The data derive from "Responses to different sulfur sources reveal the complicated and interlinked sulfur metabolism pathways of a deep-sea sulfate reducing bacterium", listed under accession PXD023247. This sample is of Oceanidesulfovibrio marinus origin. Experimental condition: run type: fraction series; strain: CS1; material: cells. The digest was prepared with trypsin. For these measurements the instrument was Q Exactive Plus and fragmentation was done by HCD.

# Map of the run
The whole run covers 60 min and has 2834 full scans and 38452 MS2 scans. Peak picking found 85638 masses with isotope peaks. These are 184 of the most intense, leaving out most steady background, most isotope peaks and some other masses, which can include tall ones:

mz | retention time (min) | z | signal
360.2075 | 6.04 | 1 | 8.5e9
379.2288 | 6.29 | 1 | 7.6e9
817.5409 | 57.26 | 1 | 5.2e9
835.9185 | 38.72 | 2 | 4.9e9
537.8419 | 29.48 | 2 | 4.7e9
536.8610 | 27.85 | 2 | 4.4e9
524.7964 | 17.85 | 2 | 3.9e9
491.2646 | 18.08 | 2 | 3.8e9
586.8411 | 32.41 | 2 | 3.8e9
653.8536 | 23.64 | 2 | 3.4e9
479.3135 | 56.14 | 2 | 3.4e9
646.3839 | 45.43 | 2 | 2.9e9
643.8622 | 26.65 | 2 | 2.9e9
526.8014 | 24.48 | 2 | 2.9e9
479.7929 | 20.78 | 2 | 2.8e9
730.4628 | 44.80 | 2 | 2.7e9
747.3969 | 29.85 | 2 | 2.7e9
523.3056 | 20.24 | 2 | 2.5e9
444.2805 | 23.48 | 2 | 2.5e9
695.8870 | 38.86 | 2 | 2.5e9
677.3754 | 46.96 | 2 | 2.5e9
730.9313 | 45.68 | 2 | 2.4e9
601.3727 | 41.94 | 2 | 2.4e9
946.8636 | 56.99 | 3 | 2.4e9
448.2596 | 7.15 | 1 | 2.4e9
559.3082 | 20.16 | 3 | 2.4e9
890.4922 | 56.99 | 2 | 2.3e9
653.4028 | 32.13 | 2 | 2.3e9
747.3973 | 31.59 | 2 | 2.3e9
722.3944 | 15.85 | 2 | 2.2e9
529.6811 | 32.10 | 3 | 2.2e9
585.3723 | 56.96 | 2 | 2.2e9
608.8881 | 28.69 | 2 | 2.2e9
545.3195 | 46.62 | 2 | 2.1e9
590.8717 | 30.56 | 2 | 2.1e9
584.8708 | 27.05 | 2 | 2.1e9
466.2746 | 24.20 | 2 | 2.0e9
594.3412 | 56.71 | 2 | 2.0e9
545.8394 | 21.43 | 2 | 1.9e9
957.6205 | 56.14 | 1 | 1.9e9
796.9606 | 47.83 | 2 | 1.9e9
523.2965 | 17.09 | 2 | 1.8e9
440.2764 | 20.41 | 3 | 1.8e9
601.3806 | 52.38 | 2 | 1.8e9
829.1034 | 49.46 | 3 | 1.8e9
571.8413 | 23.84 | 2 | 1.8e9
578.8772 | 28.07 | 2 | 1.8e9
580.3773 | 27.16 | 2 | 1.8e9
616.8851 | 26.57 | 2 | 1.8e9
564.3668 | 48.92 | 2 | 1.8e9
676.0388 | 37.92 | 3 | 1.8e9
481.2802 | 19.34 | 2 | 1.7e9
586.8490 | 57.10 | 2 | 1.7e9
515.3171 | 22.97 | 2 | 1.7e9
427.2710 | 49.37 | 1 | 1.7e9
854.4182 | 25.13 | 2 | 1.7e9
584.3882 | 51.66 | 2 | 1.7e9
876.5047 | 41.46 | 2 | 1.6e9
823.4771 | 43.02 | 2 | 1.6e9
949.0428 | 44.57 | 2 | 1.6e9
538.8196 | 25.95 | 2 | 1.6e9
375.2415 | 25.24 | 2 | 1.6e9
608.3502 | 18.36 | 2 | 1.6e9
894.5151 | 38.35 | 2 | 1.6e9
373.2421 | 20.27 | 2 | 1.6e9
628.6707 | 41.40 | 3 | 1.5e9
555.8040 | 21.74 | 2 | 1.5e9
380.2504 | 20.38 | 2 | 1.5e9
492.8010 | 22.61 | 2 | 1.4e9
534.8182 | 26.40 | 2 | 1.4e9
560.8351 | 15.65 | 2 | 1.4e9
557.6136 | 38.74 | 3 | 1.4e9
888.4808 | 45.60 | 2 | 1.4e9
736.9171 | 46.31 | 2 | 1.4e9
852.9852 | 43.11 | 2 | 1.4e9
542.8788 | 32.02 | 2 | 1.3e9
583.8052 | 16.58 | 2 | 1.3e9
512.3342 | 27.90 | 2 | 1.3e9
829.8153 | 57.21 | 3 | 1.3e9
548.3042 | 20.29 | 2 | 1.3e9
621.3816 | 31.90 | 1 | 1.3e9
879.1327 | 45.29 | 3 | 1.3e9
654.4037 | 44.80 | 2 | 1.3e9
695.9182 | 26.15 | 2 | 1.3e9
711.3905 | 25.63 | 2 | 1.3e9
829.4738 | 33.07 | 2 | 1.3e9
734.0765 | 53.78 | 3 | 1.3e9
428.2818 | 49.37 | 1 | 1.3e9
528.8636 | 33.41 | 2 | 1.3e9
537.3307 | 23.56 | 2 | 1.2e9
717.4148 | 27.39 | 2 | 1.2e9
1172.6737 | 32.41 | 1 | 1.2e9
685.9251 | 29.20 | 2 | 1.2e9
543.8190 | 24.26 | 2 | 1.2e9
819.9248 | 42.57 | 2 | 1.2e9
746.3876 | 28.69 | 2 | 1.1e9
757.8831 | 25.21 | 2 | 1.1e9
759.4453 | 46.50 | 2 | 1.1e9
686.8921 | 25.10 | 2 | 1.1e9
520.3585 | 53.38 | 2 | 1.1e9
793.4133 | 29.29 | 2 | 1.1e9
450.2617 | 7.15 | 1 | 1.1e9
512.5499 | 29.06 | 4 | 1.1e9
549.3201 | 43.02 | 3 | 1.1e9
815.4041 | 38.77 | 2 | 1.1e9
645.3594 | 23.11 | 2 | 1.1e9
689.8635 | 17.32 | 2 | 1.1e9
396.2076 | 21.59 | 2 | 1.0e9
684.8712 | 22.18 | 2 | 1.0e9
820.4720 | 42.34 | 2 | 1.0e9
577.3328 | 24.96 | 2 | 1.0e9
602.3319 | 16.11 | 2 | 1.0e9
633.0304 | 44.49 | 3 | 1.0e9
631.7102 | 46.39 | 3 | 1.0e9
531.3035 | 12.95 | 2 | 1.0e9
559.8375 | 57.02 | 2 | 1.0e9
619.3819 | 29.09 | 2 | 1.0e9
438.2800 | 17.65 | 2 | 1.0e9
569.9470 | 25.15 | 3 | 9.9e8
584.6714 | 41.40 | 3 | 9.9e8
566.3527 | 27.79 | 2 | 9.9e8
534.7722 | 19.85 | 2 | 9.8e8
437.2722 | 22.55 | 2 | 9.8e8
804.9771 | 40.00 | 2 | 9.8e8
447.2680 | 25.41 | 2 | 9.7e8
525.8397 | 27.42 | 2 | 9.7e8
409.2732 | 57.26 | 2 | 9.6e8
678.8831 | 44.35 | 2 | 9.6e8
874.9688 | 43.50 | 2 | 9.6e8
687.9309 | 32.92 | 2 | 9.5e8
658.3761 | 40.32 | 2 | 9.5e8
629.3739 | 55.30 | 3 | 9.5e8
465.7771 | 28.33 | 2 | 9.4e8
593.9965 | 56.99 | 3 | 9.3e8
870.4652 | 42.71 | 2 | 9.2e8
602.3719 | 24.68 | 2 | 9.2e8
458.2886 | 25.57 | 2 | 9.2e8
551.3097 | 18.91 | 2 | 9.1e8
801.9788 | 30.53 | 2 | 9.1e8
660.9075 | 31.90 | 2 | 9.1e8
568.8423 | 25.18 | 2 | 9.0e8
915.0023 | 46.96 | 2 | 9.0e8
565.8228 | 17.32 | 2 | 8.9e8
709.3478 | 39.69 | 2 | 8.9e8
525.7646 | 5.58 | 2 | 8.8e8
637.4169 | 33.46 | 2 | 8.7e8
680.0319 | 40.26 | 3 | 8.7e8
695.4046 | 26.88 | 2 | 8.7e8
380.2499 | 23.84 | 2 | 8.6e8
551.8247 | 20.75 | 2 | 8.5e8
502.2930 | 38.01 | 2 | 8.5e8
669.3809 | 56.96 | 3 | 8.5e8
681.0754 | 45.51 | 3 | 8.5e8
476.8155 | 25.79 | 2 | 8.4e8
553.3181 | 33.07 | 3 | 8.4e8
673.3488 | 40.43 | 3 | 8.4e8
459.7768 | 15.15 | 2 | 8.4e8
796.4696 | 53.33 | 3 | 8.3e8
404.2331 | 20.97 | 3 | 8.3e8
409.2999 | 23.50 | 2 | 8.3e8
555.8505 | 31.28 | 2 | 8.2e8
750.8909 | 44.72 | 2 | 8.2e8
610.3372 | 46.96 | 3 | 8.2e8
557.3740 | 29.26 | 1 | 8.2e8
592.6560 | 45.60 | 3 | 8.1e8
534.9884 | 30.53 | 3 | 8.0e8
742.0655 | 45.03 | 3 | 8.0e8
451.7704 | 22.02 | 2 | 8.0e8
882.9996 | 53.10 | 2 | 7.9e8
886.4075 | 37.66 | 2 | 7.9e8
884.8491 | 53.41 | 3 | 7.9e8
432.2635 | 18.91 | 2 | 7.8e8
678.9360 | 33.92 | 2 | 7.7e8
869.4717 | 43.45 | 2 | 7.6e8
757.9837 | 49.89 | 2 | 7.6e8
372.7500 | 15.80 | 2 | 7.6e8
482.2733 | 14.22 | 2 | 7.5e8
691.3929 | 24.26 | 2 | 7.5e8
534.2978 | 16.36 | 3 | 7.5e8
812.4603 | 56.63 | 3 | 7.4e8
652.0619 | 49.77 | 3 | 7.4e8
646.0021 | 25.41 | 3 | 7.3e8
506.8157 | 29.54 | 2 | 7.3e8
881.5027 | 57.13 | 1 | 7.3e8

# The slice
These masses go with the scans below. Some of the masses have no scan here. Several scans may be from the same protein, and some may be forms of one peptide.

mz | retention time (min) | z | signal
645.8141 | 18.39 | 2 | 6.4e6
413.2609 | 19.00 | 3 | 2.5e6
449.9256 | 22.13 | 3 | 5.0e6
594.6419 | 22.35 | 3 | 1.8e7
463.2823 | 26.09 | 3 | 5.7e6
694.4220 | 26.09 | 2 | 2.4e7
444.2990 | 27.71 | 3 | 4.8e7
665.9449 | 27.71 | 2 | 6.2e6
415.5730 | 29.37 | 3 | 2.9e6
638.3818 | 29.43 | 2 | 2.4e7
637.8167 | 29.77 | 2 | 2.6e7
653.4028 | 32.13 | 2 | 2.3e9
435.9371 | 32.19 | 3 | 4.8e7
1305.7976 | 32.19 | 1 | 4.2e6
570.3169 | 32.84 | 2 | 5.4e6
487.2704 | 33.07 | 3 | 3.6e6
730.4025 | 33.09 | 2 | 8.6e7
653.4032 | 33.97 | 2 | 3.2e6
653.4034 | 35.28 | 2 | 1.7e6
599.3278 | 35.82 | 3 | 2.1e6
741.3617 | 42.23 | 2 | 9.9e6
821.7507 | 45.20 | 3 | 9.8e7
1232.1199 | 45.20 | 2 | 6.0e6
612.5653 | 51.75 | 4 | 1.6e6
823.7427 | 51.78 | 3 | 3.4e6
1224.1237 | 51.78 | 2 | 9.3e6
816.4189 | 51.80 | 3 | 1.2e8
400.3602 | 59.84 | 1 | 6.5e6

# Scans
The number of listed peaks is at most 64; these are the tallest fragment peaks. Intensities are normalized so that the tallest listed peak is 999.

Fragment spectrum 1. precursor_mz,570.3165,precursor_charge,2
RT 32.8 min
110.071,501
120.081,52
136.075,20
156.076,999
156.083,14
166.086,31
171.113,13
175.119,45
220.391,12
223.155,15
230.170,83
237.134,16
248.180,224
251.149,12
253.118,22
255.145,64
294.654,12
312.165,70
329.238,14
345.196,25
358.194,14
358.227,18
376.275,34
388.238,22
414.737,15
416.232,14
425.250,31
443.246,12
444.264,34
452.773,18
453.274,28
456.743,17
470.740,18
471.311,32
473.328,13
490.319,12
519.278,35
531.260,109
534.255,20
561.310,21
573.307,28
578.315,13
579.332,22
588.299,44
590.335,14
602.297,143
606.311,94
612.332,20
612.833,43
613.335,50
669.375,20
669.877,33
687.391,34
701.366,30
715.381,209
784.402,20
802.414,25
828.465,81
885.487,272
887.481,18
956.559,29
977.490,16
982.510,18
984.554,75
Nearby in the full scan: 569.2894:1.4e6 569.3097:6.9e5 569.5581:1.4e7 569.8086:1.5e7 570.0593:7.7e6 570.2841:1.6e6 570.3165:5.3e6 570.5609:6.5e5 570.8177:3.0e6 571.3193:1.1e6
Annotated peaks:
- 156.076: y1 +H
- 255.145: y2 +V
- 312.165: y3 +G
- 425.250: y4 +L
- 345.196: b1 +(tmt)-D
- 416.232: b2 +A
- 531.260: b3 +D
- 602.297: b4 +A
- 715.381: b5 +L
- 828.465: b6 +L
- 885.487: b7 +G
- 984.554: b8 +V
- 237.134: y2-H2O
- 388.238: a2
- 687.391: a5
- 956.559: a8
- 561.310: precursor-H2O 2+
- 171.113: int. LG
- 110.071: immonium H
- 230.170: intact tag
Peptide matches:
1. (tmt)-DADALLGVH: firm

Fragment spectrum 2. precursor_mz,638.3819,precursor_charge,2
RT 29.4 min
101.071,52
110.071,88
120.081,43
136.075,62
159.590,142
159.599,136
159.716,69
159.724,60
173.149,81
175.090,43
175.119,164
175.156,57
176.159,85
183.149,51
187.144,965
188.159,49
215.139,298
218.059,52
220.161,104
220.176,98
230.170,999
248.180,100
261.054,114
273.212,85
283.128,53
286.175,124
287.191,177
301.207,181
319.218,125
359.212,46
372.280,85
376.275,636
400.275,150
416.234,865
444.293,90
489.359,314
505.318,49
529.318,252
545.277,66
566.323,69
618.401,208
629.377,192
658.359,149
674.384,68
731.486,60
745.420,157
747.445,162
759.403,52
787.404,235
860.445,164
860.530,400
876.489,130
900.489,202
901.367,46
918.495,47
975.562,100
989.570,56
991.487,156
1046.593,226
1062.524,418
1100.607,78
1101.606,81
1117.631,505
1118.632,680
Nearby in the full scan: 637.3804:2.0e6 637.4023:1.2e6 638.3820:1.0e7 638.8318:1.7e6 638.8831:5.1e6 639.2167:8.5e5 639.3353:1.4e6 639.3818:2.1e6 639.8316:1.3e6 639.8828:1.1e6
Annotated peaks:
- 376.275: y1 +K(tmt)
- 505.318: y2 +E
- 618.401: y3 +L
- 747.445: y4 +E
- 975.562: y6 +ID
- 301.207: b1 +(tmt)-A
- 529.318: b3 +ID
- 658.359: b4 +E
- 900.489: b6 +LE
- 273.212: a1
- 629.377: precursor-H2O 2+
- 230.170: intact tag
Peptide matches:
1. (tmt)-AIDELEK(tmt): fair
2. (tmt)-ADIELEK(tmt): speculative

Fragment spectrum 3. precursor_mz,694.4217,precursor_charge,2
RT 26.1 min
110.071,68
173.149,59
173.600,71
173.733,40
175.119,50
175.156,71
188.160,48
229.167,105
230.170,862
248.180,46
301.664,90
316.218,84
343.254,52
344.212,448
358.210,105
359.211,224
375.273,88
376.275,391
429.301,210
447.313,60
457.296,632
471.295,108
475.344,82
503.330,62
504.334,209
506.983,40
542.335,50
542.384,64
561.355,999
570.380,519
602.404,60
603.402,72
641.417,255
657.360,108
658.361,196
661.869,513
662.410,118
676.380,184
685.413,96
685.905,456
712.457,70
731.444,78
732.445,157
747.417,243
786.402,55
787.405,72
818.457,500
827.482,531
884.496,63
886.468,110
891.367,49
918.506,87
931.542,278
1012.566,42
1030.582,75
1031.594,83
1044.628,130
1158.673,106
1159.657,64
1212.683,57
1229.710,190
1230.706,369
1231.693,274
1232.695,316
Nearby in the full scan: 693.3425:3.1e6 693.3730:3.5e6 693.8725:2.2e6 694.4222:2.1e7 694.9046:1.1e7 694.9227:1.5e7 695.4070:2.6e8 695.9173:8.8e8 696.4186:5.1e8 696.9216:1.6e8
Annotated peaks:
- 376.275: y1 +K(tmt)
- 504.334: y2 +Q
- 561.355: y3 +G
- 676.380: y4 +D
- 747.417: y5 +A
- 818.457: y6 +A
- 931.542: y7 +I
- 1044.628: y8 +L
- 344.212: b1 +(tmt)-N
- 457.296: b2 +L
- 570.380: b3 +I
- 641.417: b4 +A
- 712.457: b5 +A
- 827.482: b6 +D
- 884.496: b7 +G
- 1012.566: b8 +Q
- 316.218: a1
- 429.301: a2
- 542.384: a3
- 685.413: precursor-H2O 2+
- 685.905: precursor-NH3 2+
- 230.170: intact tag
Peptide matches:
1. (tmt)-NLIAADGQK(tmt): firm
Further peaks fit a co-eluting peptide: (tmt)-EIADEVGAK(tmt) (2+), giving y2 447.313, y4 603.402, b4 658.361, y5 732.445, b5 787.405, b6 886.468, y7 918.506, y8 1031.594

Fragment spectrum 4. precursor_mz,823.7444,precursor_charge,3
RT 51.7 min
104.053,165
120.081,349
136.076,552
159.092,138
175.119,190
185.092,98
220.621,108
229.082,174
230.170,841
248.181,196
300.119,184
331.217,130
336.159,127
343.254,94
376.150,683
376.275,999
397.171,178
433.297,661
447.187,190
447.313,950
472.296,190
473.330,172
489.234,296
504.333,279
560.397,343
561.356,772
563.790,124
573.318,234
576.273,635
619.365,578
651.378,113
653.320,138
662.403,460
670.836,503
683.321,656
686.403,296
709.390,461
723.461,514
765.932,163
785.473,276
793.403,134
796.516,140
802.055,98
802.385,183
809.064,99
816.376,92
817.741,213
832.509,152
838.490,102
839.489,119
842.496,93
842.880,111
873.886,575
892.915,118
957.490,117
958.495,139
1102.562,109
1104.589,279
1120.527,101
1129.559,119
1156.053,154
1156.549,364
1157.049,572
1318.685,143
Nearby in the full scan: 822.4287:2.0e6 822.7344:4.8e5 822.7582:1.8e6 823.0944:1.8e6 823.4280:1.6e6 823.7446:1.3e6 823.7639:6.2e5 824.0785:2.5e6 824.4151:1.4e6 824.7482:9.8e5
Annotated peaks:
- 376.275: y1 +K(tmt)
- 447.313: y2 +A
- 560.397: y3 +I
- 723.461: y4 +Y
- 838.490: y5 +D
- 1129.559: y7 +MC(cam)
- 683.321: y9 2+ +VD(na)
- 842.880: y12 2+ +GFD
- 331.217: b1 +(tmt)-T
- 573.318: b3 +NQ
- 686.403: b4 +I
- 785.473: b5 +V
- 842.496: b6 +G
- 1104.589: b8 +FD
- 817.741: precursor-H2O 3+
- 104.053: immonium M
- 120.081: immonium F
- 136.076: immonium Y
- 230.170: intact tag
Peptide matches:
1. (tmt)-TNQIVGFDVDMC(cam)DYIAK(tmt) with a sodium ion in place of a proton (+21.982 Da); the site is not settled: good

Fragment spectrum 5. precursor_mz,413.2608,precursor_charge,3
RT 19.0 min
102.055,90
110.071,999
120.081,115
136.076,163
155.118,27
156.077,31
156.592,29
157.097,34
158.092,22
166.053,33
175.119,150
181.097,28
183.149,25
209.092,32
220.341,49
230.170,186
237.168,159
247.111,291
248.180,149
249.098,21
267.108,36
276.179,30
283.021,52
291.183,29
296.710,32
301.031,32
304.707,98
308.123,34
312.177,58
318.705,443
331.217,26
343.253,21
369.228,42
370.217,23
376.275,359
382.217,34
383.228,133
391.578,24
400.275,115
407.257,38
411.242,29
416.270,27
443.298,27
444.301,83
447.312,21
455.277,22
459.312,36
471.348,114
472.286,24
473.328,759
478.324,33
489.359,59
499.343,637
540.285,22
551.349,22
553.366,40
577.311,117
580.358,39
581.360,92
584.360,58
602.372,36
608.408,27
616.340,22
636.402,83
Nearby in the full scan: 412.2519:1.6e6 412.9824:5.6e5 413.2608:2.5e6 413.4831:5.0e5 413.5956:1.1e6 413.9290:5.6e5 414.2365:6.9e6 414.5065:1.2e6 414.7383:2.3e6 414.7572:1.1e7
Annotated peaks:
- 376.275: y1 +K(tmt)
- 473.328: y2 +P
- 237.168: y2 2+
- 602.372: y3 +E
- 370.217: y4 2+ +H
- 343.253: b1 +(tmt)-L
- 400.275: b2 +G
- 499.343: b3 +V
- 636.402: b4 +H
- 318.705: b4 2+
- 383.228: b5 2+ +E
- 584.360: y3-H2O
- 411.242: y5-NH3 2+
- 471.348: a3
- 608.408: a4
- 407.257: precursor-H2O 3+
- 157.097: int. GV
- 249.098: int. HE-H2O
- 267.108: int. HE
- 102.055: immonium E
- 110.071: immonium H
- 230.170: intact tag
Peptide matches:
1. (tmt)-LGVHEPK(tmt): firm

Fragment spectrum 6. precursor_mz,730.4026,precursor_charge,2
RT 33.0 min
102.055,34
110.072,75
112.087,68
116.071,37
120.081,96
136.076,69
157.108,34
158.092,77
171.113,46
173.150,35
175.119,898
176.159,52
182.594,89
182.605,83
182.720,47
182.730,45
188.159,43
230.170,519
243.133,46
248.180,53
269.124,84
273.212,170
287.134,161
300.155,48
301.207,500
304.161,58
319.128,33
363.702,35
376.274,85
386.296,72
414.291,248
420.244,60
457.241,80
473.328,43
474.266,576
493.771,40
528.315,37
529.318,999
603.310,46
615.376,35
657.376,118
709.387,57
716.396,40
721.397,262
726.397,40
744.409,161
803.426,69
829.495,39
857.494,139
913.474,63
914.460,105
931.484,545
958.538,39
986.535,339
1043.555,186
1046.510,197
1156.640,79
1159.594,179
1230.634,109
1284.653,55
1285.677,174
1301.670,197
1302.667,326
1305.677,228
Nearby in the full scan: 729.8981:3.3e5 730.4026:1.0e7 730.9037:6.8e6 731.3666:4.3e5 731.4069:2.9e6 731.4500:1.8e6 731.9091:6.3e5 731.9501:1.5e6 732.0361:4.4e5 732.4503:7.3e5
Annotated peaks:
- 175.119: y1 +R
- 304.161: y2 +E
- 474.266: y4 +GL
- 603.310: y5 +E
- 716.396: y6 +L
- 803.426: y7 +S
- 931.484: y8 +Q
- 1046.510: y9 +D
- 1159.594: y10 +I
- 301.207: b1 +(tmt)-A
- 414.291: b2 +I
- 529.318: b3 +D
- 657.376: b4 +Q
- 744.409: b5 +S
- 857.494: b6 +L
- 986.535: b7 +E
- 1043.555: b8 +G
- 1156.640: b9 +L
- 1285.677: b10 +E
- 157.108: y1-H2O
- 158.092: y1-NH3
- 287.134: y2-NH3
- 457.241: y4-NH3
- 913.474: y8-H2O
- 914.460: y8-NH3
- 726.397: b5-H2O
- 273.212: a1
- 386.296: a2
- 829.495: a6
- 958.538: a7
- 721.397: precursor-H2O 2+
- 171.113: int. GL
- 243.133: int. LE
- 300.155: int. LEG
- 102.055: immonium E
- 112.087: immonium R-NH3
- 230.170: intact tag
Peptide matches:
1. (tmt)-AIDQSLEGLER: firm

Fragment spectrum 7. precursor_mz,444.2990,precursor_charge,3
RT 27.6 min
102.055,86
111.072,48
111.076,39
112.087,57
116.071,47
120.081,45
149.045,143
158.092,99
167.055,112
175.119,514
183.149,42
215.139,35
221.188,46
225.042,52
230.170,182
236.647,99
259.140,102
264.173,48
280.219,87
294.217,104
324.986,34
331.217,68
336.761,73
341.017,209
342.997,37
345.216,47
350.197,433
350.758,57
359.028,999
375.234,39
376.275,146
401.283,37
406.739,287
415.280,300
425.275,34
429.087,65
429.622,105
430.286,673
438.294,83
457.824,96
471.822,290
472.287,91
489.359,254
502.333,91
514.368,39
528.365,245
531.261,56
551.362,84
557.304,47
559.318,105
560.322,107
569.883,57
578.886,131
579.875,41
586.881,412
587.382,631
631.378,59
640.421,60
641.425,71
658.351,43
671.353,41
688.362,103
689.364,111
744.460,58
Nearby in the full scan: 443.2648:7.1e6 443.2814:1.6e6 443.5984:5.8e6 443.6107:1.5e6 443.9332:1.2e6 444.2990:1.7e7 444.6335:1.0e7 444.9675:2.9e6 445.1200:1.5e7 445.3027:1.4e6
Annotated peaks:
- 175.119: y1 +R
- 502.333: y4 +IIT
- 631.378: y5 +E
- 744.460: y6 +I
- 294.217: b1 2+ +(tmt)-K(tmt)
- 350.758: b2 2+ +I
- 415.280: b3 2+ +E
- 471.822: b4 2+ +I
- 528.365: b5 2+ +I
- 578.886: b6 2+ +T
- 158.092: y1-NH3
- 259.140: y2-NH3
- 569.883: b6-H2O 2+
- 438.294: precursor-H2O 3+
- 102.055: immonium E
- 112.087: immonium R-NH3
- 230.170: intact tag
Peptide matches:
1. (tmt)-K(tmt)IEIITR: firm

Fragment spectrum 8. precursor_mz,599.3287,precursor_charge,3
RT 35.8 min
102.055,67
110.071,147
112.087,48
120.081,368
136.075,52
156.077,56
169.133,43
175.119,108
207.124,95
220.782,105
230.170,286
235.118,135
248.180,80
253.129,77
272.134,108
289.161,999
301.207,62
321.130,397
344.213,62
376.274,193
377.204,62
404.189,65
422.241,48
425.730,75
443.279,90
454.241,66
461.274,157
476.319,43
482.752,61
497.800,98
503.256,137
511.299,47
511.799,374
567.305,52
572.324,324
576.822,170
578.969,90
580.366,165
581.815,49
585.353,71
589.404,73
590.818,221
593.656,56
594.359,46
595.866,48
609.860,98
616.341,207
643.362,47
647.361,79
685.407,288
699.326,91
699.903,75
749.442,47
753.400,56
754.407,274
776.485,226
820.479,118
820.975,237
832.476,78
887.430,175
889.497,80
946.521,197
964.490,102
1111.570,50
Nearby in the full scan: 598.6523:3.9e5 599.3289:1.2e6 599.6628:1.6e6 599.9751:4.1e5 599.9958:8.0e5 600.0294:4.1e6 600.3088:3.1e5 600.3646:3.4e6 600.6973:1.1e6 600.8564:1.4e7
Annotated peaks:
- 175.119: y1 +R
- 289.161: y2 +N
- 404.189: y3 +N(deam)
- 503.256: y4 +V
- 616.341: y5 +L
- 753.400: y6 +H
- 377.204: y6 2+
- 425.730: y7 2+ +P
- 454.241: y8 2+ +G
- 964.490: y9 +G
- 482.752: y9 2+
- 1111.570: y10 +F
- 344.213: b1 +(tmt)-N
- 443.279: b2 +V
- 572.324: b3 +E
- 685.407: b4 +I
- 832.476: b5 +F
- 889.497: b6 +G
- 946.521: b7 +G
- 590.818: b9 2+ +PH
- 647.361: b10 2+ +L
- 754.407: b12 2+ +VN(deam)
- 272.134: y2-NH3
- 581.815: b9-H2O 2+
- 593.656: precursor-NH3 3+
- 207.124: int. PH-CO
- 235.118: int. PH
- 102.055: immonium E
- 110.071: immonium H
- 112.087: immonium R-NH3
- 120.081: immonium F
- 230.170: intact tag
Peptide matches:
1. (tmt)-NVEIFGGPHLVN(deam)NR: firm

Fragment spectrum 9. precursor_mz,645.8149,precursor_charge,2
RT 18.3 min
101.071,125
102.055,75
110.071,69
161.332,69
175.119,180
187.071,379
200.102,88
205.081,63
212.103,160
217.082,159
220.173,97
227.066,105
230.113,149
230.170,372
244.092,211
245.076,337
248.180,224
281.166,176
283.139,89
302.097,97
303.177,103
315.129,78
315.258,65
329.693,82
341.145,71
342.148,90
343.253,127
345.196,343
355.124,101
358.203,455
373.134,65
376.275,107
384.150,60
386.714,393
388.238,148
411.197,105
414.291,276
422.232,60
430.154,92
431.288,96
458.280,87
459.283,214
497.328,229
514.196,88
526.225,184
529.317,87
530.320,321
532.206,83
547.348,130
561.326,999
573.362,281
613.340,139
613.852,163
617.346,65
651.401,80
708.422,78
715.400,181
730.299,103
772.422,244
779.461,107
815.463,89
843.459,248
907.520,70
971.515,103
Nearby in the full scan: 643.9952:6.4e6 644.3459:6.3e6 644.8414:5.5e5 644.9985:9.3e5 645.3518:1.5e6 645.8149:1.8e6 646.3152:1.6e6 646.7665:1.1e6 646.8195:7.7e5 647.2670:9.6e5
Annotated peaks:
- 205.081: y2 +EG
- 730.299: y8
- 343.253: b1 +(tmt)-I
- 414.291: b2 +A
- 561.326: b3 +M(ox)
- 715.400: b5 +PG
- 772.422: b6 +G
- 843.459: b7 +A
- 971.515: b8 +Q
- 187.071: y2-H2O
- 302.097: y3-H2O
- 430.154: y4-H2O
- 497.328: b3-CH4SO
- 651.401: b5-CH4SO
- 708.422: b6-CH4SO
- 779.461: b7-CH4SO
- 907.520: b8-CH4SO
- 315.258: a1
- 815.463: a7
- 212.103: int. PGG
- 283.139: int. PGGA
- 315.129: int. AQD
- 355.124: int. QDE-H2O
- 373.134: int. QDE
- 411.197: int. PGGAQ
- 526.225: int. PGGAQD
- 101.071: immonium Q
- 102.055: immonium E
- 230.170: intact tag
Peptide matches:
1. (tmt)-IAM(ox)PGGAQDEG: firm

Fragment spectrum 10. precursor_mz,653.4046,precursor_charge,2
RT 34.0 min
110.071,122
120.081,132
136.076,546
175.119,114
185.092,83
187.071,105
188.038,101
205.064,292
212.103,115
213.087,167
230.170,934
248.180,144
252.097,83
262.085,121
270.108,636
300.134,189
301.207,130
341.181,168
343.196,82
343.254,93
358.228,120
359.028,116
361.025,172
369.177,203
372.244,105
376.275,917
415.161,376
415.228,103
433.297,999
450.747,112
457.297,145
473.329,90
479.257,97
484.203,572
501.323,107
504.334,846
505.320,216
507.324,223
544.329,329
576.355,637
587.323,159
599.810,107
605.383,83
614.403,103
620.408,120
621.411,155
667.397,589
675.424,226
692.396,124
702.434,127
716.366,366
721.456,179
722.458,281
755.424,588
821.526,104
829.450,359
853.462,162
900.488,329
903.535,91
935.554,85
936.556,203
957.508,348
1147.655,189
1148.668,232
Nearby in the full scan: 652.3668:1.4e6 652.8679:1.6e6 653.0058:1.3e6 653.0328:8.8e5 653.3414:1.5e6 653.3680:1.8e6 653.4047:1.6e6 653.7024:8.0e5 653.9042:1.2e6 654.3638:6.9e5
Annotated peaks:
- 376.275: y1 +K(tmt)
- 692.396: y4 +C(cam)GV
- 501.323: b3 +(tmt)-GTL
- 614.403: b4 +I
- 473.329: a3
- 230.170: intact tag
Peptide matches:
1. (tmt)-GTLIC(cam)GVK(tmt): tentative

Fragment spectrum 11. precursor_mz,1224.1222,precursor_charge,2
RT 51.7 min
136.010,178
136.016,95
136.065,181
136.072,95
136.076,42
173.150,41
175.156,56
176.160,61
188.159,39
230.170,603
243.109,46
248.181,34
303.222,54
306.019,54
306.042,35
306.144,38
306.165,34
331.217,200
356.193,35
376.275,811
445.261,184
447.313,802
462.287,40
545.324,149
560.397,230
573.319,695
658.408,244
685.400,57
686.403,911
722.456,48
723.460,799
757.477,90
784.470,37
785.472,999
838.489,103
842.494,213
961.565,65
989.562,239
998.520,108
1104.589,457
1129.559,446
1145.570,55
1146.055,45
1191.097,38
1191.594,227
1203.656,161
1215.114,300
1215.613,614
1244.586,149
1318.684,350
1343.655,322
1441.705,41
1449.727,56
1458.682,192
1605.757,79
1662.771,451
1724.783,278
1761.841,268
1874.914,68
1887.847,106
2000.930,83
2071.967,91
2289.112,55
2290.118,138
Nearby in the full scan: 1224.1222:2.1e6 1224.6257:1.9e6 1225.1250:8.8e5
Relative to scan 4, the neutral mass is about 21.98 Da lighter. Shared peaks include that scan's b6, b8, y1, y2, y3, y4, y5 and y7.
Annotated peaks:
- 376.275: y1 +K(tmt)
- 447.313: y2 +A
- 560.397: y3 +I
- 723.460: y4 +Y
- 838.489: y5 +D
- 998.520: y6 +C(cam)
- 1129.559: y7 +M
- 1244.586: y8 +D
- 1343.655: y9 +V
- 1458.682: y10 +D
- 1605.757: y11 +F
- 1662.771: y12 +G
- 1761.841: y13 +V
- 1874.914: y14 +I
- 331.217: b1 +(tmt)-T
- 445.261: b2 +N
- 573.319: b3 +Q
- 686.403: b4 +I
- 785.472: b5 +V
- 842.494: b6 +G
- 989.562: b7 +F
- 1104.589: b8 +D
- 1203.656: b9 +V
- 1318.684: b10 +D
- 1449.727: b11 +M
- 1724.783: b13 +C(cam)D
- 1887.847: b14 +Y
- 2000.930: b15 +I
- 2071.967: b16 +A
- 303.222: a1
- 545.324: a3
- 658.408: a4
- 757.477: a5
- 961.565: a7
- 1215.114: precursor-H2O 2+
- 1215.613: precursor-NH3 2+
- 243.109: int. NQ
- 356.193: int. NQI
- 136.076: immonium Y
- 230.170: intact tag
Peptide matches:
1. (tmt)-TNQIVGFDVDMC(cam)DYIAK(tmt): firm

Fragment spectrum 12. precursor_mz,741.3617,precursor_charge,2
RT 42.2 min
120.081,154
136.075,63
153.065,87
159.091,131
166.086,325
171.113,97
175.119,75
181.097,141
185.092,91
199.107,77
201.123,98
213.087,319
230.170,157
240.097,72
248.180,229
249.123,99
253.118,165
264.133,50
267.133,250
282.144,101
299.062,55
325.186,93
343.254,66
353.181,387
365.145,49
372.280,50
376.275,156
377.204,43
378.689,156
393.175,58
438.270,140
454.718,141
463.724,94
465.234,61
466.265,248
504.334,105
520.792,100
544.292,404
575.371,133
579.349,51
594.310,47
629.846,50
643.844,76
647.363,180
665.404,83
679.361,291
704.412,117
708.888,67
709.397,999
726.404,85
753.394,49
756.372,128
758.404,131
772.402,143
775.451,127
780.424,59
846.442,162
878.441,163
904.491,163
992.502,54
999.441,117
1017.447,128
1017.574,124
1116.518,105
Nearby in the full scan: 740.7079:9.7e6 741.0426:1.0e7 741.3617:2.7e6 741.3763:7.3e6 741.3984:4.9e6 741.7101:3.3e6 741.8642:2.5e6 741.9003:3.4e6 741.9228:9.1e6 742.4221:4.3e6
Annotated peaks:
- 166.086: y1 +F
- 253.118: y2 +S
- 544.292: b3 +(tmt)-DAQ
- 756.372: b5 +PD
- 1017.447: b7 +C(cam)T
- 1116.518: b8 +V
- 999.441: b7-H2O
- 120.081: immonium F
- 230.170: intact tag
Peptide matches:
1. (tmt)-DAQPDC(cam)TVISF: firm

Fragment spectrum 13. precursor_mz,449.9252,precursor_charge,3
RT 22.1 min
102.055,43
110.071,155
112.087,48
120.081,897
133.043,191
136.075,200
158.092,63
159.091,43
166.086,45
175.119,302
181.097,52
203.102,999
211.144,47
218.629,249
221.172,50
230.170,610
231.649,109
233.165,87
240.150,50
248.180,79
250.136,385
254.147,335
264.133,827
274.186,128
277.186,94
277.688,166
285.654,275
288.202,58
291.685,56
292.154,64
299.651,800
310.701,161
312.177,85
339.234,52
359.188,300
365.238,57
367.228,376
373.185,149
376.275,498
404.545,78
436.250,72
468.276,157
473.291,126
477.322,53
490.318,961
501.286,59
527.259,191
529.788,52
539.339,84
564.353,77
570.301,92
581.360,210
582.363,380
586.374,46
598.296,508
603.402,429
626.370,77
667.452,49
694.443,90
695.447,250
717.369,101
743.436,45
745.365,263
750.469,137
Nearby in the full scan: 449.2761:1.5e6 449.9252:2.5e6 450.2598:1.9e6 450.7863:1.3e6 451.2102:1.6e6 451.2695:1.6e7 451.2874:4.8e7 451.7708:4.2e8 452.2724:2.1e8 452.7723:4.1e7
Annotated peaks:
- 376.275: y1 +K(tmt)
- 490.318: y2 +N
- 603.402: y3 +L
- 750.469: y4 +F
- 367.228: b1 +(tmt)-H
- 527.259: b2 +C(cam)
- 264.133: b2 2+
- 598.296: b3 +A
- 299.651: b3 2+
- 745.365: b4 +F
- 373.185: b4 2+
- 473.291: y2-NH3
- 586.374: y3-NH3
- 339.234: a1
- 570.301: a3
- 717.369: a4
- 110.071: immonium H
- 120.081: immonium F
- 133.043: immonium C(cam)
- 230.170: intact tag
Peptide matches:
1. (tmt)-HC(cam)AFLNK(tmt): firm

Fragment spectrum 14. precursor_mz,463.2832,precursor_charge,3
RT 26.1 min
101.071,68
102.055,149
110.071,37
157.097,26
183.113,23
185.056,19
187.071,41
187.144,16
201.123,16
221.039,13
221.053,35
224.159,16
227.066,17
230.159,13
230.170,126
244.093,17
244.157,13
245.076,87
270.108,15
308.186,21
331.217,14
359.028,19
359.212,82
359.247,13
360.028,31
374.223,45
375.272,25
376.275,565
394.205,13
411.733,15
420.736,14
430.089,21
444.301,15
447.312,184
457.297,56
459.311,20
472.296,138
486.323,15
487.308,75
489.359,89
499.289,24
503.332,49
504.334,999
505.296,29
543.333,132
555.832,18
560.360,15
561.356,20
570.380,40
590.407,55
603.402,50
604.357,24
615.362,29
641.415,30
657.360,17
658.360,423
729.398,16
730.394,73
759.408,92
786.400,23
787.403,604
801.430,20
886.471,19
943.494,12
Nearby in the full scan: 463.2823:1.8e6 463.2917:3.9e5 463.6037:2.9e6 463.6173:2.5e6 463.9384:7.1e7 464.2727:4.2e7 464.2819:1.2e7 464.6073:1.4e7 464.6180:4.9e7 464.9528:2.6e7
The same neutral mass as scan 3, in a different charge state and at about the same time. Shared peaks include scan 3's b2, b3, b4, y1, y2 and y3.
Annotated peaks:
- 376.275: y1 +K(tmt)
- 504.334: y2 +Q
- 561.356: y3 +G
- 457.297: b2 +(tmt)-NL
- 570.380: b3 +I
- 641.415: b4 +A
- 359.247: y1-NH3
- 486.323: y2-H2O
- 487.308: y2-NH3
- 244.157: y2-NH3 2+
- 730.394: y5-NH3
- 801.430: y6-NH3
- 187.071: int. AD
- 244.093: int. ADG
- 101.071: immonium Q
- 230.170: intact tag
Peptide matches:
1. (tmt)-NLIAADGQK(tmt): firm

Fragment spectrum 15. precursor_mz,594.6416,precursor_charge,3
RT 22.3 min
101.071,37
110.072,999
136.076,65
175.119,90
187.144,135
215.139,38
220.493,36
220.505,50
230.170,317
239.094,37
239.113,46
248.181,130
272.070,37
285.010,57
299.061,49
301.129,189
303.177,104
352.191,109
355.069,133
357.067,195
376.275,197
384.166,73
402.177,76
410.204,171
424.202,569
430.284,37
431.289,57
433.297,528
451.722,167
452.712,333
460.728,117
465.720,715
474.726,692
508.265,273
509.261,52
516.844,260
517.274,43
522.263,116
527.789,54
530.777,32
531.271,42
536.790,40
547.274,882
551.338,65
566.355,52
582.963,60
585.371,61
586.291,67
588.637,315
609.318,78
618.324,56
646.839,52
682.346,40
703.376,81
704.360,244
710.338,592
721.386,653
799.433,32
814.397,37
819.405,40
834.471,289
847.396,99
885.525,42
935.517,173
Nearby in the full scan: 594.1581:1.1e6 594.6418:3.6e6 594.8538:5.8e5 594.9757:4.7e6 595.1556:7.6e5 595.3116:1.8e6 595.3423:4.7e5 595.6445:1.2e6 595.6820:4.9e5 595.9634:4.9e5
Annotated peaks:
- 376.275: y1 +K(tmt)
- 433.297: y2 +G
- 721.386: y4 +QC(cam)
- 834.471: y5 +I
- 935.517: y6 +T
- 536.790: y7 2+ +H
- 618.324: y8 2+ +Y
- 547.274: b3 +(tmt)-MAD
- 710.338: b4 +Y
- 847.396: b5 +H
- 424.202: b5 2+
- 474.726: b6 2+ +T
- 531.271: b7 2+ +I
- 703.376: y4-H2O
- 704.360: y4-NH3
- 527.789: y7-H2O 2+
- 609.318: y8-H2O 2+
- 465.720: b6-H2O 2+
- 522.263: b7-H2O 2+
- 586.291: b8-H2O 2+
- 682.346: a4
- 819.405: a5
- 588.637: precursor-H2O 3+
- 187.144: int. TI-CO
- 215.139: int. TI
- 239.113: int. HT
- 301.129: int. YH
- 384.166: int. YHT-H2O
- 402.177: int. YHT
- 101.071: immonium Q
- 110.072: immonium H
- 136.076: immonium Y
- 230.170: intact tag
Peptide matches:
1. (tmt)-MADYHTIQC(cam)GK(tmt): firm

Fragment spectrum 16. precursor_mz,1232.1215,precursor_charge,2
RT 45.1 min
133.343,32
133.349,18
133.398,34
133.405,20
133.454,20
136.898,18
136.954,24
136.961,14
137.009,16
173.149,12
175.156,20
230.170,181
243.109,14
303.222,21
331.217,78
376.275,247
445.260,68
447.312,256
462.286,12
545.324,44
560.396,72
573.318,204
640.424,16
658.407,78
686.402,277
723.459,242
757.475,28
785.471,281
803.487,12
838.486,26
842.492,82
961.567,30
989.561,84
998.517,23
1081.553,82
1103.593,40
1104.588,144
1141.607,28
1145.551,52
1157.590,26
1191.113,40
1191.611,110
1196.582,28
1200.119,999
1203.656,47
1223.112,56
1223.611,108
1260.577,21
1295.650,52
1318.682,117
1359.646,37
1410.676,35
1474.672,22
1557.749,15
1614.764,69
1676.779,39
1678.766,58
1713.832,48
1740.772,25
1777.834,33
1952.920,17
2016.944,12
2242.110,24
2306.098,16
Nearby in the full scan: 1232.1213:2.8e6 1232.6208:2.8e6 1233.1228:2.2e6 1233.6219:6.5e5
Against scan 11, this peptide measures about 16.00 Da heavier. Shared peaks include scan 11's b9, b10, y1, y2, y3, y4, y5 and y6. Shifted by that mass: that scan's b13 to 1740.772, y7 to 1145.551, y8 to 1260.577, y9 to 1359.646, y10 to 1474.672.
Annotated peaks:
- 376.275: y1 +K(tmt)
- 447.312: y2 +A
- 560.396: y3 +I
- 723.459: y4 +Y
- 838.486: y5 +D
- 998.517: y6 +C(cam)
- 1145.551: y7 +M(ox)
- 1260.577: y8 +D
- 1359.646: y9 +V
- 1474.672: y10 +D
- 1678.766: y12 +GF
- 1777.834: y13 +V
- 331.217: b1 +(tmt)-T
- 445.260: b2 +N
- 573.318: b3 +Q
- 686.402: b4 +I
- 785.471: b5 +V
- 842.492: b6 +G
- 989.561: b7 +F
- 1104.588: b8 +D
- 1203.656: b9 +V
- 1318.682: b10 +D
- 1740.772: b13 +M(ox)C(cam)D
- 1081.553: y7-CH4SO
- 1196.582: y8-CH4SO
- 1295.650: y9-CH4SO
- 1410.676: y10-CH4SO
- 1557.749: y11-CH4SO
- 1614.764: y12-CH4SO
- 1713.832: y13-CH4SO
- 1676.779: b13-CH4SO
- 1952.920: b15-CH4SO
- 303.222: a1
- 545.324: a3
- 658.407: a4
- 757.475: a5
- 961.567: a7
- 1200.119: precursor-CH4SO 2+
- 1223.112: precursor-H2O 2+
- 1223.611: precursor-NH3 2+
- 243.109: int. NQ
- 230.170: intact tag
Peptide matches:
1. (tmt)-TNQIVGFDVDM(ox)C(cam)DYIAK(tmt): firm

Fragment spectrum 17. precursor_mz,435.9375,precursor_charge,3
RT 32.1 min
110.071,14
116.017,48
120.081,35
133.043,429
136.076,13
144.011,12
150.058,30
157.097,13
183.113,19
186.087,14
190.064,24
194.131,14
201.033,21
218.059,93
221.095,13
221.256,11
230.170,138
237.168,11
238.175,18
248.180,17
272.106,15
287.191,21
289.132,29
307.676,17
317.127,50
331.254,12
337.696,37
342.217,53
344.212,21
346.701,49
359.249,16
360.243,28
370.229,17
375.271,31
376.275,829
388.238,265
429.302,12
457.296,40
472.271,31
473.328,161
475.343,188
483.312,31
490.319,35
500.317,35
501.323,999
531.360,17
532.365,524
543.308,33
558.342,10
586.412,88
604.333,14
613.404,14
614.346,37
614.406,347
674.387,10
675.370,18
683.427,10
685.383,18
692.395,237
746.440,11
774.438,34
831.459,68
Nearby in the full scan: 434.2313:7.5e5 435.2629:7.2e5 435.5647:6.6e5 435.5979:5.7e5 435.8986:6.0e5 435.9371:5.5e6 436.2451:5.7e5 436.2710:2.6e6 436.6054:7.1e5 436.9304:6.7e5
Annotated peaks:
- 376.275: y1 +K(tmt)
- 475.343: y2 +V
- 238.175: y2 2+
- 532.365: y3 +G
- 692.395: y4 +C(cam)
- 346.701: y4 2+
- 287.191: b1 +(tmt)-G
- 388.238: b2 +T
- 501.323: b3 +L
- 614.406: b4 +I
- 774.438: b5 +C(cam)
- 831.459: b6 +G
- 359.249: y1-NH3
- 674.387: y4-H2O
- 675.370: y4-NH3
- 370.229: b2-H2O
- 483.312: b3-H2O
- 360.243: a2
- 473.328: a3
- 586.412: a4
- 746.440: a5
- 157.097: int. GV
- 190.064: int. C(cam)G-CO
- 218.059: int. C(cam)G
- 317.127: int. C(cam)GV
- 133.043: immonium C(cam)
- 230.170: intact tag
Peptide matches:
1. (tmt)-GTLIC(cam)GVK(tmt): firm

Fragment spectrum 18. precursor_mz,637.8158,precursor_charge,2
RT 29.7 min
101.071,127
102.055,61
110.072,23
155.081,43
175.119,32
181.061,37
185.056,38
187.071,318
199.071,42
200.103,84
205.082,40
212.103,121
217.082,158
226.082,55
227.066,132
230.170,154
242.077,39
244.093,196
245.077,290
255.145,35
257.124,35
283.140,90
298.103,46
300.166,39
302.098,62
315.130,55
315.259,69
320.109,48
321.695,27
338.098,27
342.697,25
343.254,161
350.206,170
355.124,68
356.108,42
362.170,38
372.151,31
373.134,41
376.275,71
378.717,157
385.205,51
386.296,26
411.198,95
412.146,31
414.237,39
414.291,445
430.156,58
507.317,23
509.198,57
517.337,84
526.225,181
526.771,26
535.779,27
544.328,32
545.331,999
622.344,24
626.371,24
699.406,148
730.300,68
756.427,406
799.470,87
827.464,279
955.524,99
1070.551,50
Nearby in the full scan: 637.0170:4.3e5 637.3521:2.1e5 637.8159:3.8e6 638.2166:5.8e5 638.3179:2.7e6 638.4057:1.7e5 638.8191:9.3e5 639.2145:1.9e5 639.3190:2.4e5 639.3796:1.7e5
Compared with scan 9, this peptide measures about 16.00 Da lighter. The peaks in common include that scan's b1, b2, y2 and y8. Moved by the same mass: that scan's b3 to 545.331, b5 to 699.406, b6 to 756.427, b7 to 827.464, b8 to 955.524.
Annotated peaks:
- 205.082: y2 +EG
- 320.109: y3 +D
- 730.300: y8
- 343.254: b1 +(tmt)-I
- 414.291: b2 +A
- 545.331: b3 +M
- 699.406: b5 +PG
- 756.427: b6 +G
- 827.464: b7 +A
- 955.524: b8 +Q
- 1070.551: b9 +D
- 187.071: y2-H2O
- 302.098: y3-H2O
- 430.156: y4-H2O
- 315.259: a1
- 386.296: a2
- 517.337: a3
- 799.470: a7
- 155.081: int. PG
- 200.103: int. AQ
- 212.103: int. PGG
- 217.082: int. DE-CO
- 227.066: int. DE-H2O
- 244.093: int. QD
- 245.077: int. DE
- 257.124: int. GAQ
- 283.140: int. PGGA
- 315.130: int. AQD
- 355.124: int. QDE-H2O
- 372.151: int. GAQD
- 373.134: int. QDE
- 411.198: int. PGGAQ
- 526.225: int. PGGAQD
- 101.071: immonium Q
- 102.055: immonium E
- 230.170: intact tag
Peptide matches:
1. (tmt)-IAMPGGAQDEG: firm

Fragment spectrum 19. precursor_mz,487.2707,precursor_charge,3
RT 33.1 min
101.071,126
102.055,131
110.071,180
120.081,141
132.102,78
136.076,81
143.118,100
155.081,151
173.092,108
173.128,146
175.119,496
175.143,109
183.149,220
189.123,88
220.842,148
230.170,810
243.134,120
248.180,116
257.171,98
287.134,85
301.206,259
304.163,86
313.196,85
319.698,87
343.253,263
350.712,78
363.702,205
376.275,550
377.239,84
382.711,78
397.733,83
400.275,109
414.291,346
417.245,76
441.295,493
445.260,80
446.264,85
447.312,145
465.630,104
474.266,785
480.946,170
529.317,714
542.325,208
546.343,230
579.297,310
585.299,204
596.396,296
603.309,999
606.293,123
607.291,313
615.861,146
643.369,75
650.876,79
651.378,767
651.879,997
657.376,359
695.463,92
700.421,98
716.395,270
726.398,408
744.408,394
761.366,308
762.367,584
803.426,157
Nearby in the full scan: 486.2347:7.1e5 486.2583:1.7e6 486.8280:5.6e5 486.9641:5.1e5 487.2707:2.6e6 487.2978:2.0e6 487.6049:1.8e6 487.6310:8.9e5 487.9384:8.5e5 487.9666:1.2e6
Same neutral mass as scan 6, in a different charge state and at about the same time. Recurring here: that scan's b4, b5, y1, y2, y4, y5, y6 and y7.
Annotated peaks:
- 175.119: y1 +R
- 304.163: y2 +E
- 417.245: y3 +L
- 474.266: y4 +G
- 603.309: y5 +E
- 716.395: y6 +L
- 803.426: y7 +S
- 301.206: b1 +(tmt)-A
- 414.291: b2 +I
- 529.317: b3 +D
- 657.376: b4 +Q
- 744.408: b5 +S
- 287.134: y2-NH3
- 585.299: y5-H2O
- 726.398: b5-H2O
- 101.071: immonium Q
- 102.055: immonium E
- 230.170: intact tag
Peptide matches:
1. (tmt)-AIDQSLEGLER: firm

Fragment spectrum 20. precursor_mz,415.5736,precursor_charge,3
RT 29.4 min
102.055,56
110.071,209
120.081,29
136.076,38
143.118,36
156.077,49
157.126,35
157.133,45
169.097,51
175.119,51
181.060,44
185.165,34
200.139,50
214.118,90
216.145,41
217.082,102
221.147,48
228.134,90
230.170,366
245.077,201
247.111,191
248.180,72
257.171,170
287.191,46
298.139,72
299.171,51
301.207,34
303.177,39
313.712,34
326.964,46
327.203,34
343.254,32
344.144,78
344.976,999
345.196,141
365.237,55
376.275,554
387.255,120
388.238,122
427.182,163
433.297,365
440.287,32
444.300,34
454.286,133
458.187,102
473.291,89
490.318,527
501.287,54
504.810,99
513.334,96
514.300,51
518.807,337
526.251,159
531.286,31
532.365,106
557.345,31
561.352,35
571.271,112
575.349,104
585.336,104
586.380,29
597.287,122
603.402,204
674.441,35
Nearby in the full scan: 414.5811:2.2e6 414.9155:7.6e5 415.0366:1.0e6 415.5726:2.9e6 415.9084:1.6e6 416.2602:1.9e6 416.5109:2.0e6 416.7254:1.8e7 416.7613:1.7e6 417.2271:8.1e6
Annotated peaks:
- 376.275: y1 +K(tmt)
- 490.318: y2 +N
- 603.402: y3 +L
- 674.441: y4 +A
- 245.077: b2 +DE
- 344.144: b3 +V
- 458.187: b4 +N
- 571.271: b5 +L
- 473.291: y2-NH3
- 586.380: y3-NH3
- 217.082: a2
- 299.171: int. NLA
- 327.203: int. VNL
- 102.055: immonium E
- 230.170: intact tag
Peptide matches:
1. DEVNLALNK(tmt): firm

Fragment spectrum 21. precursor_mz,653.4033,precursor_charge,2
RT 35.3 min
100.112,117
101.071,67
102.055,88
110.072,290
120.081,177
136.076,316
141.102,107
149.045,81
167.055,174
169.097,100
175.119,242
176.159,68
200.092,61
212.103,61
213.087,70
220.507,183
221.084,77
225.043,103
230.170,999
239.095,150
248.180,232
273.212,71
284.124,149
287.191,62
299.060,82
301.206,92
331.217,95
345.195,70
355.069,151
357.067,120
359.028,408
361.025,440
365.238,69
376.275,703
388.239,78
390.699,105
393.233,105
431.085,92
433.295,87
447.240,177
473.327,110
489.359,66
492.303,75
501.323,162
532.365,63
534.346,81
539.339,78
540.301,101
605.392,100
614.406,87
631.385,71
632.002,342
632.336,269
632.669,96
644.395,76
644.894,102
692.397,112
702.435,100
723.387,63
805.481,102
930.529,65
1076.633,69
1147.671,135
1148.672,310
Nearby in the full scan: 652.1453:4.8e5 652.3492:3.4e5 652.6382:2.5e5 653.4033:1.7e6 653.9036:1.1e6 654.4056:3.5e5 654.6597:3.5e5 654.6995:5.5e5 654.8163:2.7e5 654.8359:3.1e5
Same neutral mass as scan 17, in a different charge state, but 3 min later. Recurring here: that scan's b1, b2, b3, b4, y1, y3 and y4.
Annotated peaks:
- 376.275: y1 +K(tmt)
- 532.365: y3 +GV
- 692.397: y4 +C(cam)
- 805.481: y5 +I
- 287.191: b1 +(tmt)-G
- 388.239: b2 +T
- 501.323: b3 +L
- 614.406: b4 +I
- 930.529: b7 +C(cam)GV
- 473.327: a3
- 644.395: precursor-H2O 2+
- 644.894: precursor-NH3 2+
- 230.170: intact tag
Peptide matches:
1. (tmt)-GTLIC(cam)GVK(tmt): firm

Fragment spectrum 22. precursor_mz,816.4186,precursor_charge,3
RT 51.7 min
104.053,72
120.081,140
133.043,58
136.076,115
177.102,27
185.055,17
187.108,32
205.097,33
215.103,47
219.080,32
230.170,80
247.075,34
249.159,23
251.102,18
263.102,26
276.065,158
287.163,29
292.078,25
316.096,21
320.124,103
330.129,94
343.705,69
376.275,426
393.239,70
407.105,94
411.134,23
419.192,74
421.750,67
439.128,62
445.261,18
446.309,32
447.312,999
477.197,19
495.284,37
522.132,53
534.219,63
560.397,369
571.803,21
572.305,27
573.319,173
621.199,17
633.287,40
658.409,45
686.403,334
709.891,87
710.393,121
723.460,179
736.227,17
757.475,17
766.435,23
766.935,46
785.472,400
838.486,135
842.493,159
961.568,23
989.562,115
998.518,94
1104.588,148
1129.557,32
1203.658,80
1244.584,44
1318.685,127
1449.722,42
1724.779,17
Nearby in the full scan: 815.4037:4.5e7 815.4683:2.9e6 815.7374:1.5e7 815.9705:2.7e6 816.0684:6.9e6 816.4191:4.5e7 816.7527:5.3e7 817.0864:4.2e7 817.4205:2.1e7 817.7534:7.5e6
Same neutral mass as scan 11, in a different charge state and at about the same time. Recurring here: scan 11's y1, y2, y3, y4, y5, y6, y7 and y8.
Annotated peaks:
- 376.275: y1 +K(tmt)
- 447.312: y2 +A
- 560.397: y3 +I
- 723.460: y4 +Y
- 838.486: y5 +D
- 998.518: y6 +C(cam)
- 1129.557: y7 +M
- 1244.584: y8 +D
- 445.261: b2 +(tmt)-TN
- 573.319: b3 +Q
- 686.403: b4 +I
- 785.472: b5 +V
- 842.493: b6 +G
- 989.562: b7 +F
- 1104.588: b8 +D
- 1203.658: b9 +V
- 1318.685: b10 +D
- 1449.722: b11 +M
- 1724.779: b13 +C(cam)D
- 658.409: a4
- 757.475: a5
- 961.568: a7
- 177.102: int. GF-CO
- 187.108: int. DV-CO
- 205.097: int. GF
- 215.103: int. DV
- 219.080: int. DM-CO
- 247.075: int. DM
- 263.102: int. FD
- 276.065: int. C(cam)D
- 292.078: int. MC(cam)
- 320.124: int. GFD
- 330.129: int. DVD
- 407.105: int. DMC(cam)
- 419.192: int. VGFD
- 439.128: int. C(cam)DY
- 477.197: int. FDVD
- 522.132: int. DMC(cam)D
- 104.053: immonium M
- 120.081: immonium F
- 133.043: immonium C(cam)
- 136.076: immonium Y
- 230.170: intact tag
Peptide matches:
1. (tmt)-TNQIVGFDVDMC(cam)DYIAK(tmt): firm

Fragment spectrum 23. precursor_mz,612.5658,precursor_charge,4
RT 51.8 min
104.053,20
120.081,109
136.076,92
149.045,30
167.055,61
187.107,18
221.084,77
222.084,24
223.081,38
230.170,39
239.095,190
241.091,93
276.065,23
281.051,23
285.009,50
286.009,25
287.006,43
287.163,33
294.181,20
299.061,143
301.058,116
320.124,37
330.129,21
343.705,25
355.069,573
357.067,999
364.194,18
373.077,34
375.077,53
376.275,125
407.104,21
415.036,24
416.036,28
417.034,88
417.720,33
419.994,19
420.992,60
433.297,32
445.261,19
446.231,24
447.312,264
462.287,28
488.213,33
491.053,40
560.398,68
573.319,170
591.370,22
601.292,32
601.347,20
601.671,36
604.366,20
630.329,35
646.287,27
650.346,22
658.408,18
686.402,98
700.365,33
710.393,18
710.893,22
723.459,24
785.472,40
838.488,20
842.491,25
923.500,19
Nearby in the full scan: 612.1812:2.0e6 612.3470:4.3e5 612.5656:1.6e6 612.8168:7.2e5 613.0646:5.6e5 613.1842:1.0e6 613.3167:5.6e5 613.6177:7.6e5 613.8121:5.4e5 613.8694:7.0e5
The same neutral mass as scan 22, at another charge and at about the same time. Shared peaks include scan 22's b4, b5, b6, y1, y2, y3, y4 and y5.
Annotated peaks:
- 376.275: y1 +K(tmt)
- 447.312: y2 +A
- 560.398: y3 +I
- 723.459: y4 +Y
- 838.488: y5 +D
- 445.261: b2 +(tmt)-TN
- 573.319: b3 +Q
- 686.402: b4 +I
- 785.472: b5 +V
- 842.491: b6 +G
- 658.408: a4
- 320.124: int. GFD
- 330.129: int. DVD
- 407.104: int. DMC(cam)
- 104.053: immonium M
- 120.081: immonium F
- 136.076: immonium Y
- 230.170: intact tag
Peptide matches:
1. (tmt)-TNQIVGFDVDMC(cam)DYIAK(tmt): firm

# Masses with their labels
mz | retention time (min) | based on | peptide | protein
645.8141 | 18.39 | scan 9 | (tmt)-IAM(ox)PGGAQDEG | cas5e
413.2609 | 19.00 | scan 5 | (tmt)-LGVHEPK(tmt) | (Fe-S)-binding protein (A0A6P1ZF42)
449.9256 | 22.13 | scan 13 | (tmt)-HC(cam)AFLNK(tmt) | (Fe-S)-binding protein (A0A6P1ZF42)
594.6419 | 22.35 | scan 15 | (tmt)-MADYHTIQC(cam)GK(tmt) | cas5e
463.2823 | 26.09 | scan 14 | (tmt)-NLIAADGQK(tmt) | histidine kinase (A0ABX6NKU0)
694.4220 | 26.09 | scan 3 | (tmt)-NLIAADGQK(tmt) | histidine kinase (A0ABX6NKU0)
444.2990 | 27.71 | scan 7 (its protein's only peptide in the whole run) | (tmt)-K(tmt)IEIITR | P-II family nitrogen regulator (A0A6P1ZKB1) (rests on one peptide)
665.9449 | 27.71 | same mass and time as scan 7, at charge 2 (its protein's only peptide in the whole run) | (tmt)-K(tmt)IEIITR | P-II family nitrogen regulator (A0A6P1ZKB1) (rests on one peptide)
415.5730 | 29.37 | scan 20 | DEVNLALNK(tmt) | Amino acid ABC transporter substrate-binding protein (A0A6P1ZHA6)
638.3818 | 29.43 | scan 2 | (tmt)-AIDELEK(tmt) (uncertain) | histidine kinase (A0ABX6NKU0), if the peptide is right
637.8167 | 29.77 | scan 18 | (tmt)-IAMPGGAQDEG | cas5e
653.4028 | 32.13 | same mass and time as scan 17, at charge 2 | (tmt)-GTLIC(cam)GVK(tmt) | Amino acid ABC transporter substrate-binding protein (A0A6P1ZHA6)
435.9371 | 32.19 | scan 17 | (tmt)-GTLIC(cam)GVK(tmt) | Amino acid ABC transporter substrate-binding protein (A0A6P1ZHA6)
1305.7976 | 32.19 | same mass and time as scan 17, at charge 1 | (tmt)-GTLIC(cam)GVK(tmt) | Amino acid ABC transporter substrate-binding protein (A0A6P1ZHA6)
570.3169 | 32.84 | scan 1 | (tmt)-DADALLGVH | histidine kinase (A0ABX6NKU0)
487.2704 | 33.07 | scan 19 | (tmt)-AIDQSLEGLER | histidine kinase (A0ABX6NKU0)
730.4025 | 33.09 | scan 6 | (tmt)-AIDQSLEGLER | histidine kinase (A0ABX6NKU0)
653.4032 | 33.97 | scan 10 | (tmt)-GTLIC(cam)GVK(tmt) (uncertain) | Amino acid ABC transporter substrate-binding protein (A0A6P1ZHA6), if the peptide is right
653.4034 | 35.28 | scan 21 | (tmt)-GTLIC(cam)GVK(tmt) | Amino acid ABC transporter substrate-binding protein (A0A6P1ZHA6)
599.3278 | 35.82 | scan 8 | (tmt)-NVEIFGGPHLVN(deam)NR | histidine kinase (A0ABX6NKU0)
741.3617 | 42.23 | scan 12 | (tmt)-DAQPDC(cam)TVISF | Amino acid ABC transporter substrate-binding protein (A0A6P1ZHA6)
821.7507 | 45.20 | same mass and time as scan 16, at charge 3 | (tmt)-TNQIVGFDVDM(ox)C(cam)DYIAK(tmt) | Amino acid ABC transporter substrate-binding protein (A0A6P1ZHA6)
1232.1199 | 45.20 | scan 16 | (tmt)-TNQIVGFDVDM(ox)C(cam)DYIAK(tmt) | Amino acid ABC transporter substrate-binding protein (A0A6P1ZHA6)
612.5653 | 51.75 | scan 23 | (tmt)-TNQIVGFDVDMC(cam)DYIAK(tmt) | Amino acid ABC transporter substrate-binding protein (A0A6P1ZHA6)
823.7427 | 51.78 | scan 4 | (tmt)-TNQIVGFDVDMC(cam)DYIAK(tmt) and a sodium ion in place of a proton (+21.982 Da), position not fixed by the fragments | Amino acid ABC transporter substrate-binding protein (A0A6P1ZHA6)
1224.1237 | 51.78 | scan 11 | (tmt)-TNQIVGFDVDMC(cam)DYIAK(tmt) | Amino acid ABC transporter substrate-binding protein (A0A6P1ZHA6)
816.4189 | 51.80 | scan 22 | (tmt)-TNQIVGFDVDMC(cam)DYIAK(tmt) | Amino acid ABC transporter substrate-binding protein (A0A6P1ZHA6)
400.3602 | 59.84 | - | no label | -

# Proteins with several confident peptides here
- Scans 1, 3, 6, 8, 14 and 19: 4 peptides of histidine kinase (E8L03_15870, A0ABX6NKU0). These scans cover residues 549-557, 588-596, 718-731 and 966-976 of its 1154 residues. Scan 2 may belong here too.
- Scans 4, 11, 12, 16, 17, 20, 21, 22 and 23: 4 peptides of Amino acid ABC transporter substrate-binding protein (DQK91_12575, A0A6P1ZHA6). These scans cover residues 34-41, 54-70, 158-168 and 231-239 of its 272 residues. Scan 10 may belong here too.
- Scans 5 and 13: 2 peptides of (Fe-S)-binding protein (DQK91_11735, A0A6P1ZF42). These scans cover residues 37-43 and 269-275 of its 374 residues.
- Scans 9, 15 and 18: 2 peptides of Type I-E CRISPR-associated protein Cas5/CasD (cas5e, A0ABX6NCV5). These scans cover residues 74-84 and 235-245 of its 245 residues.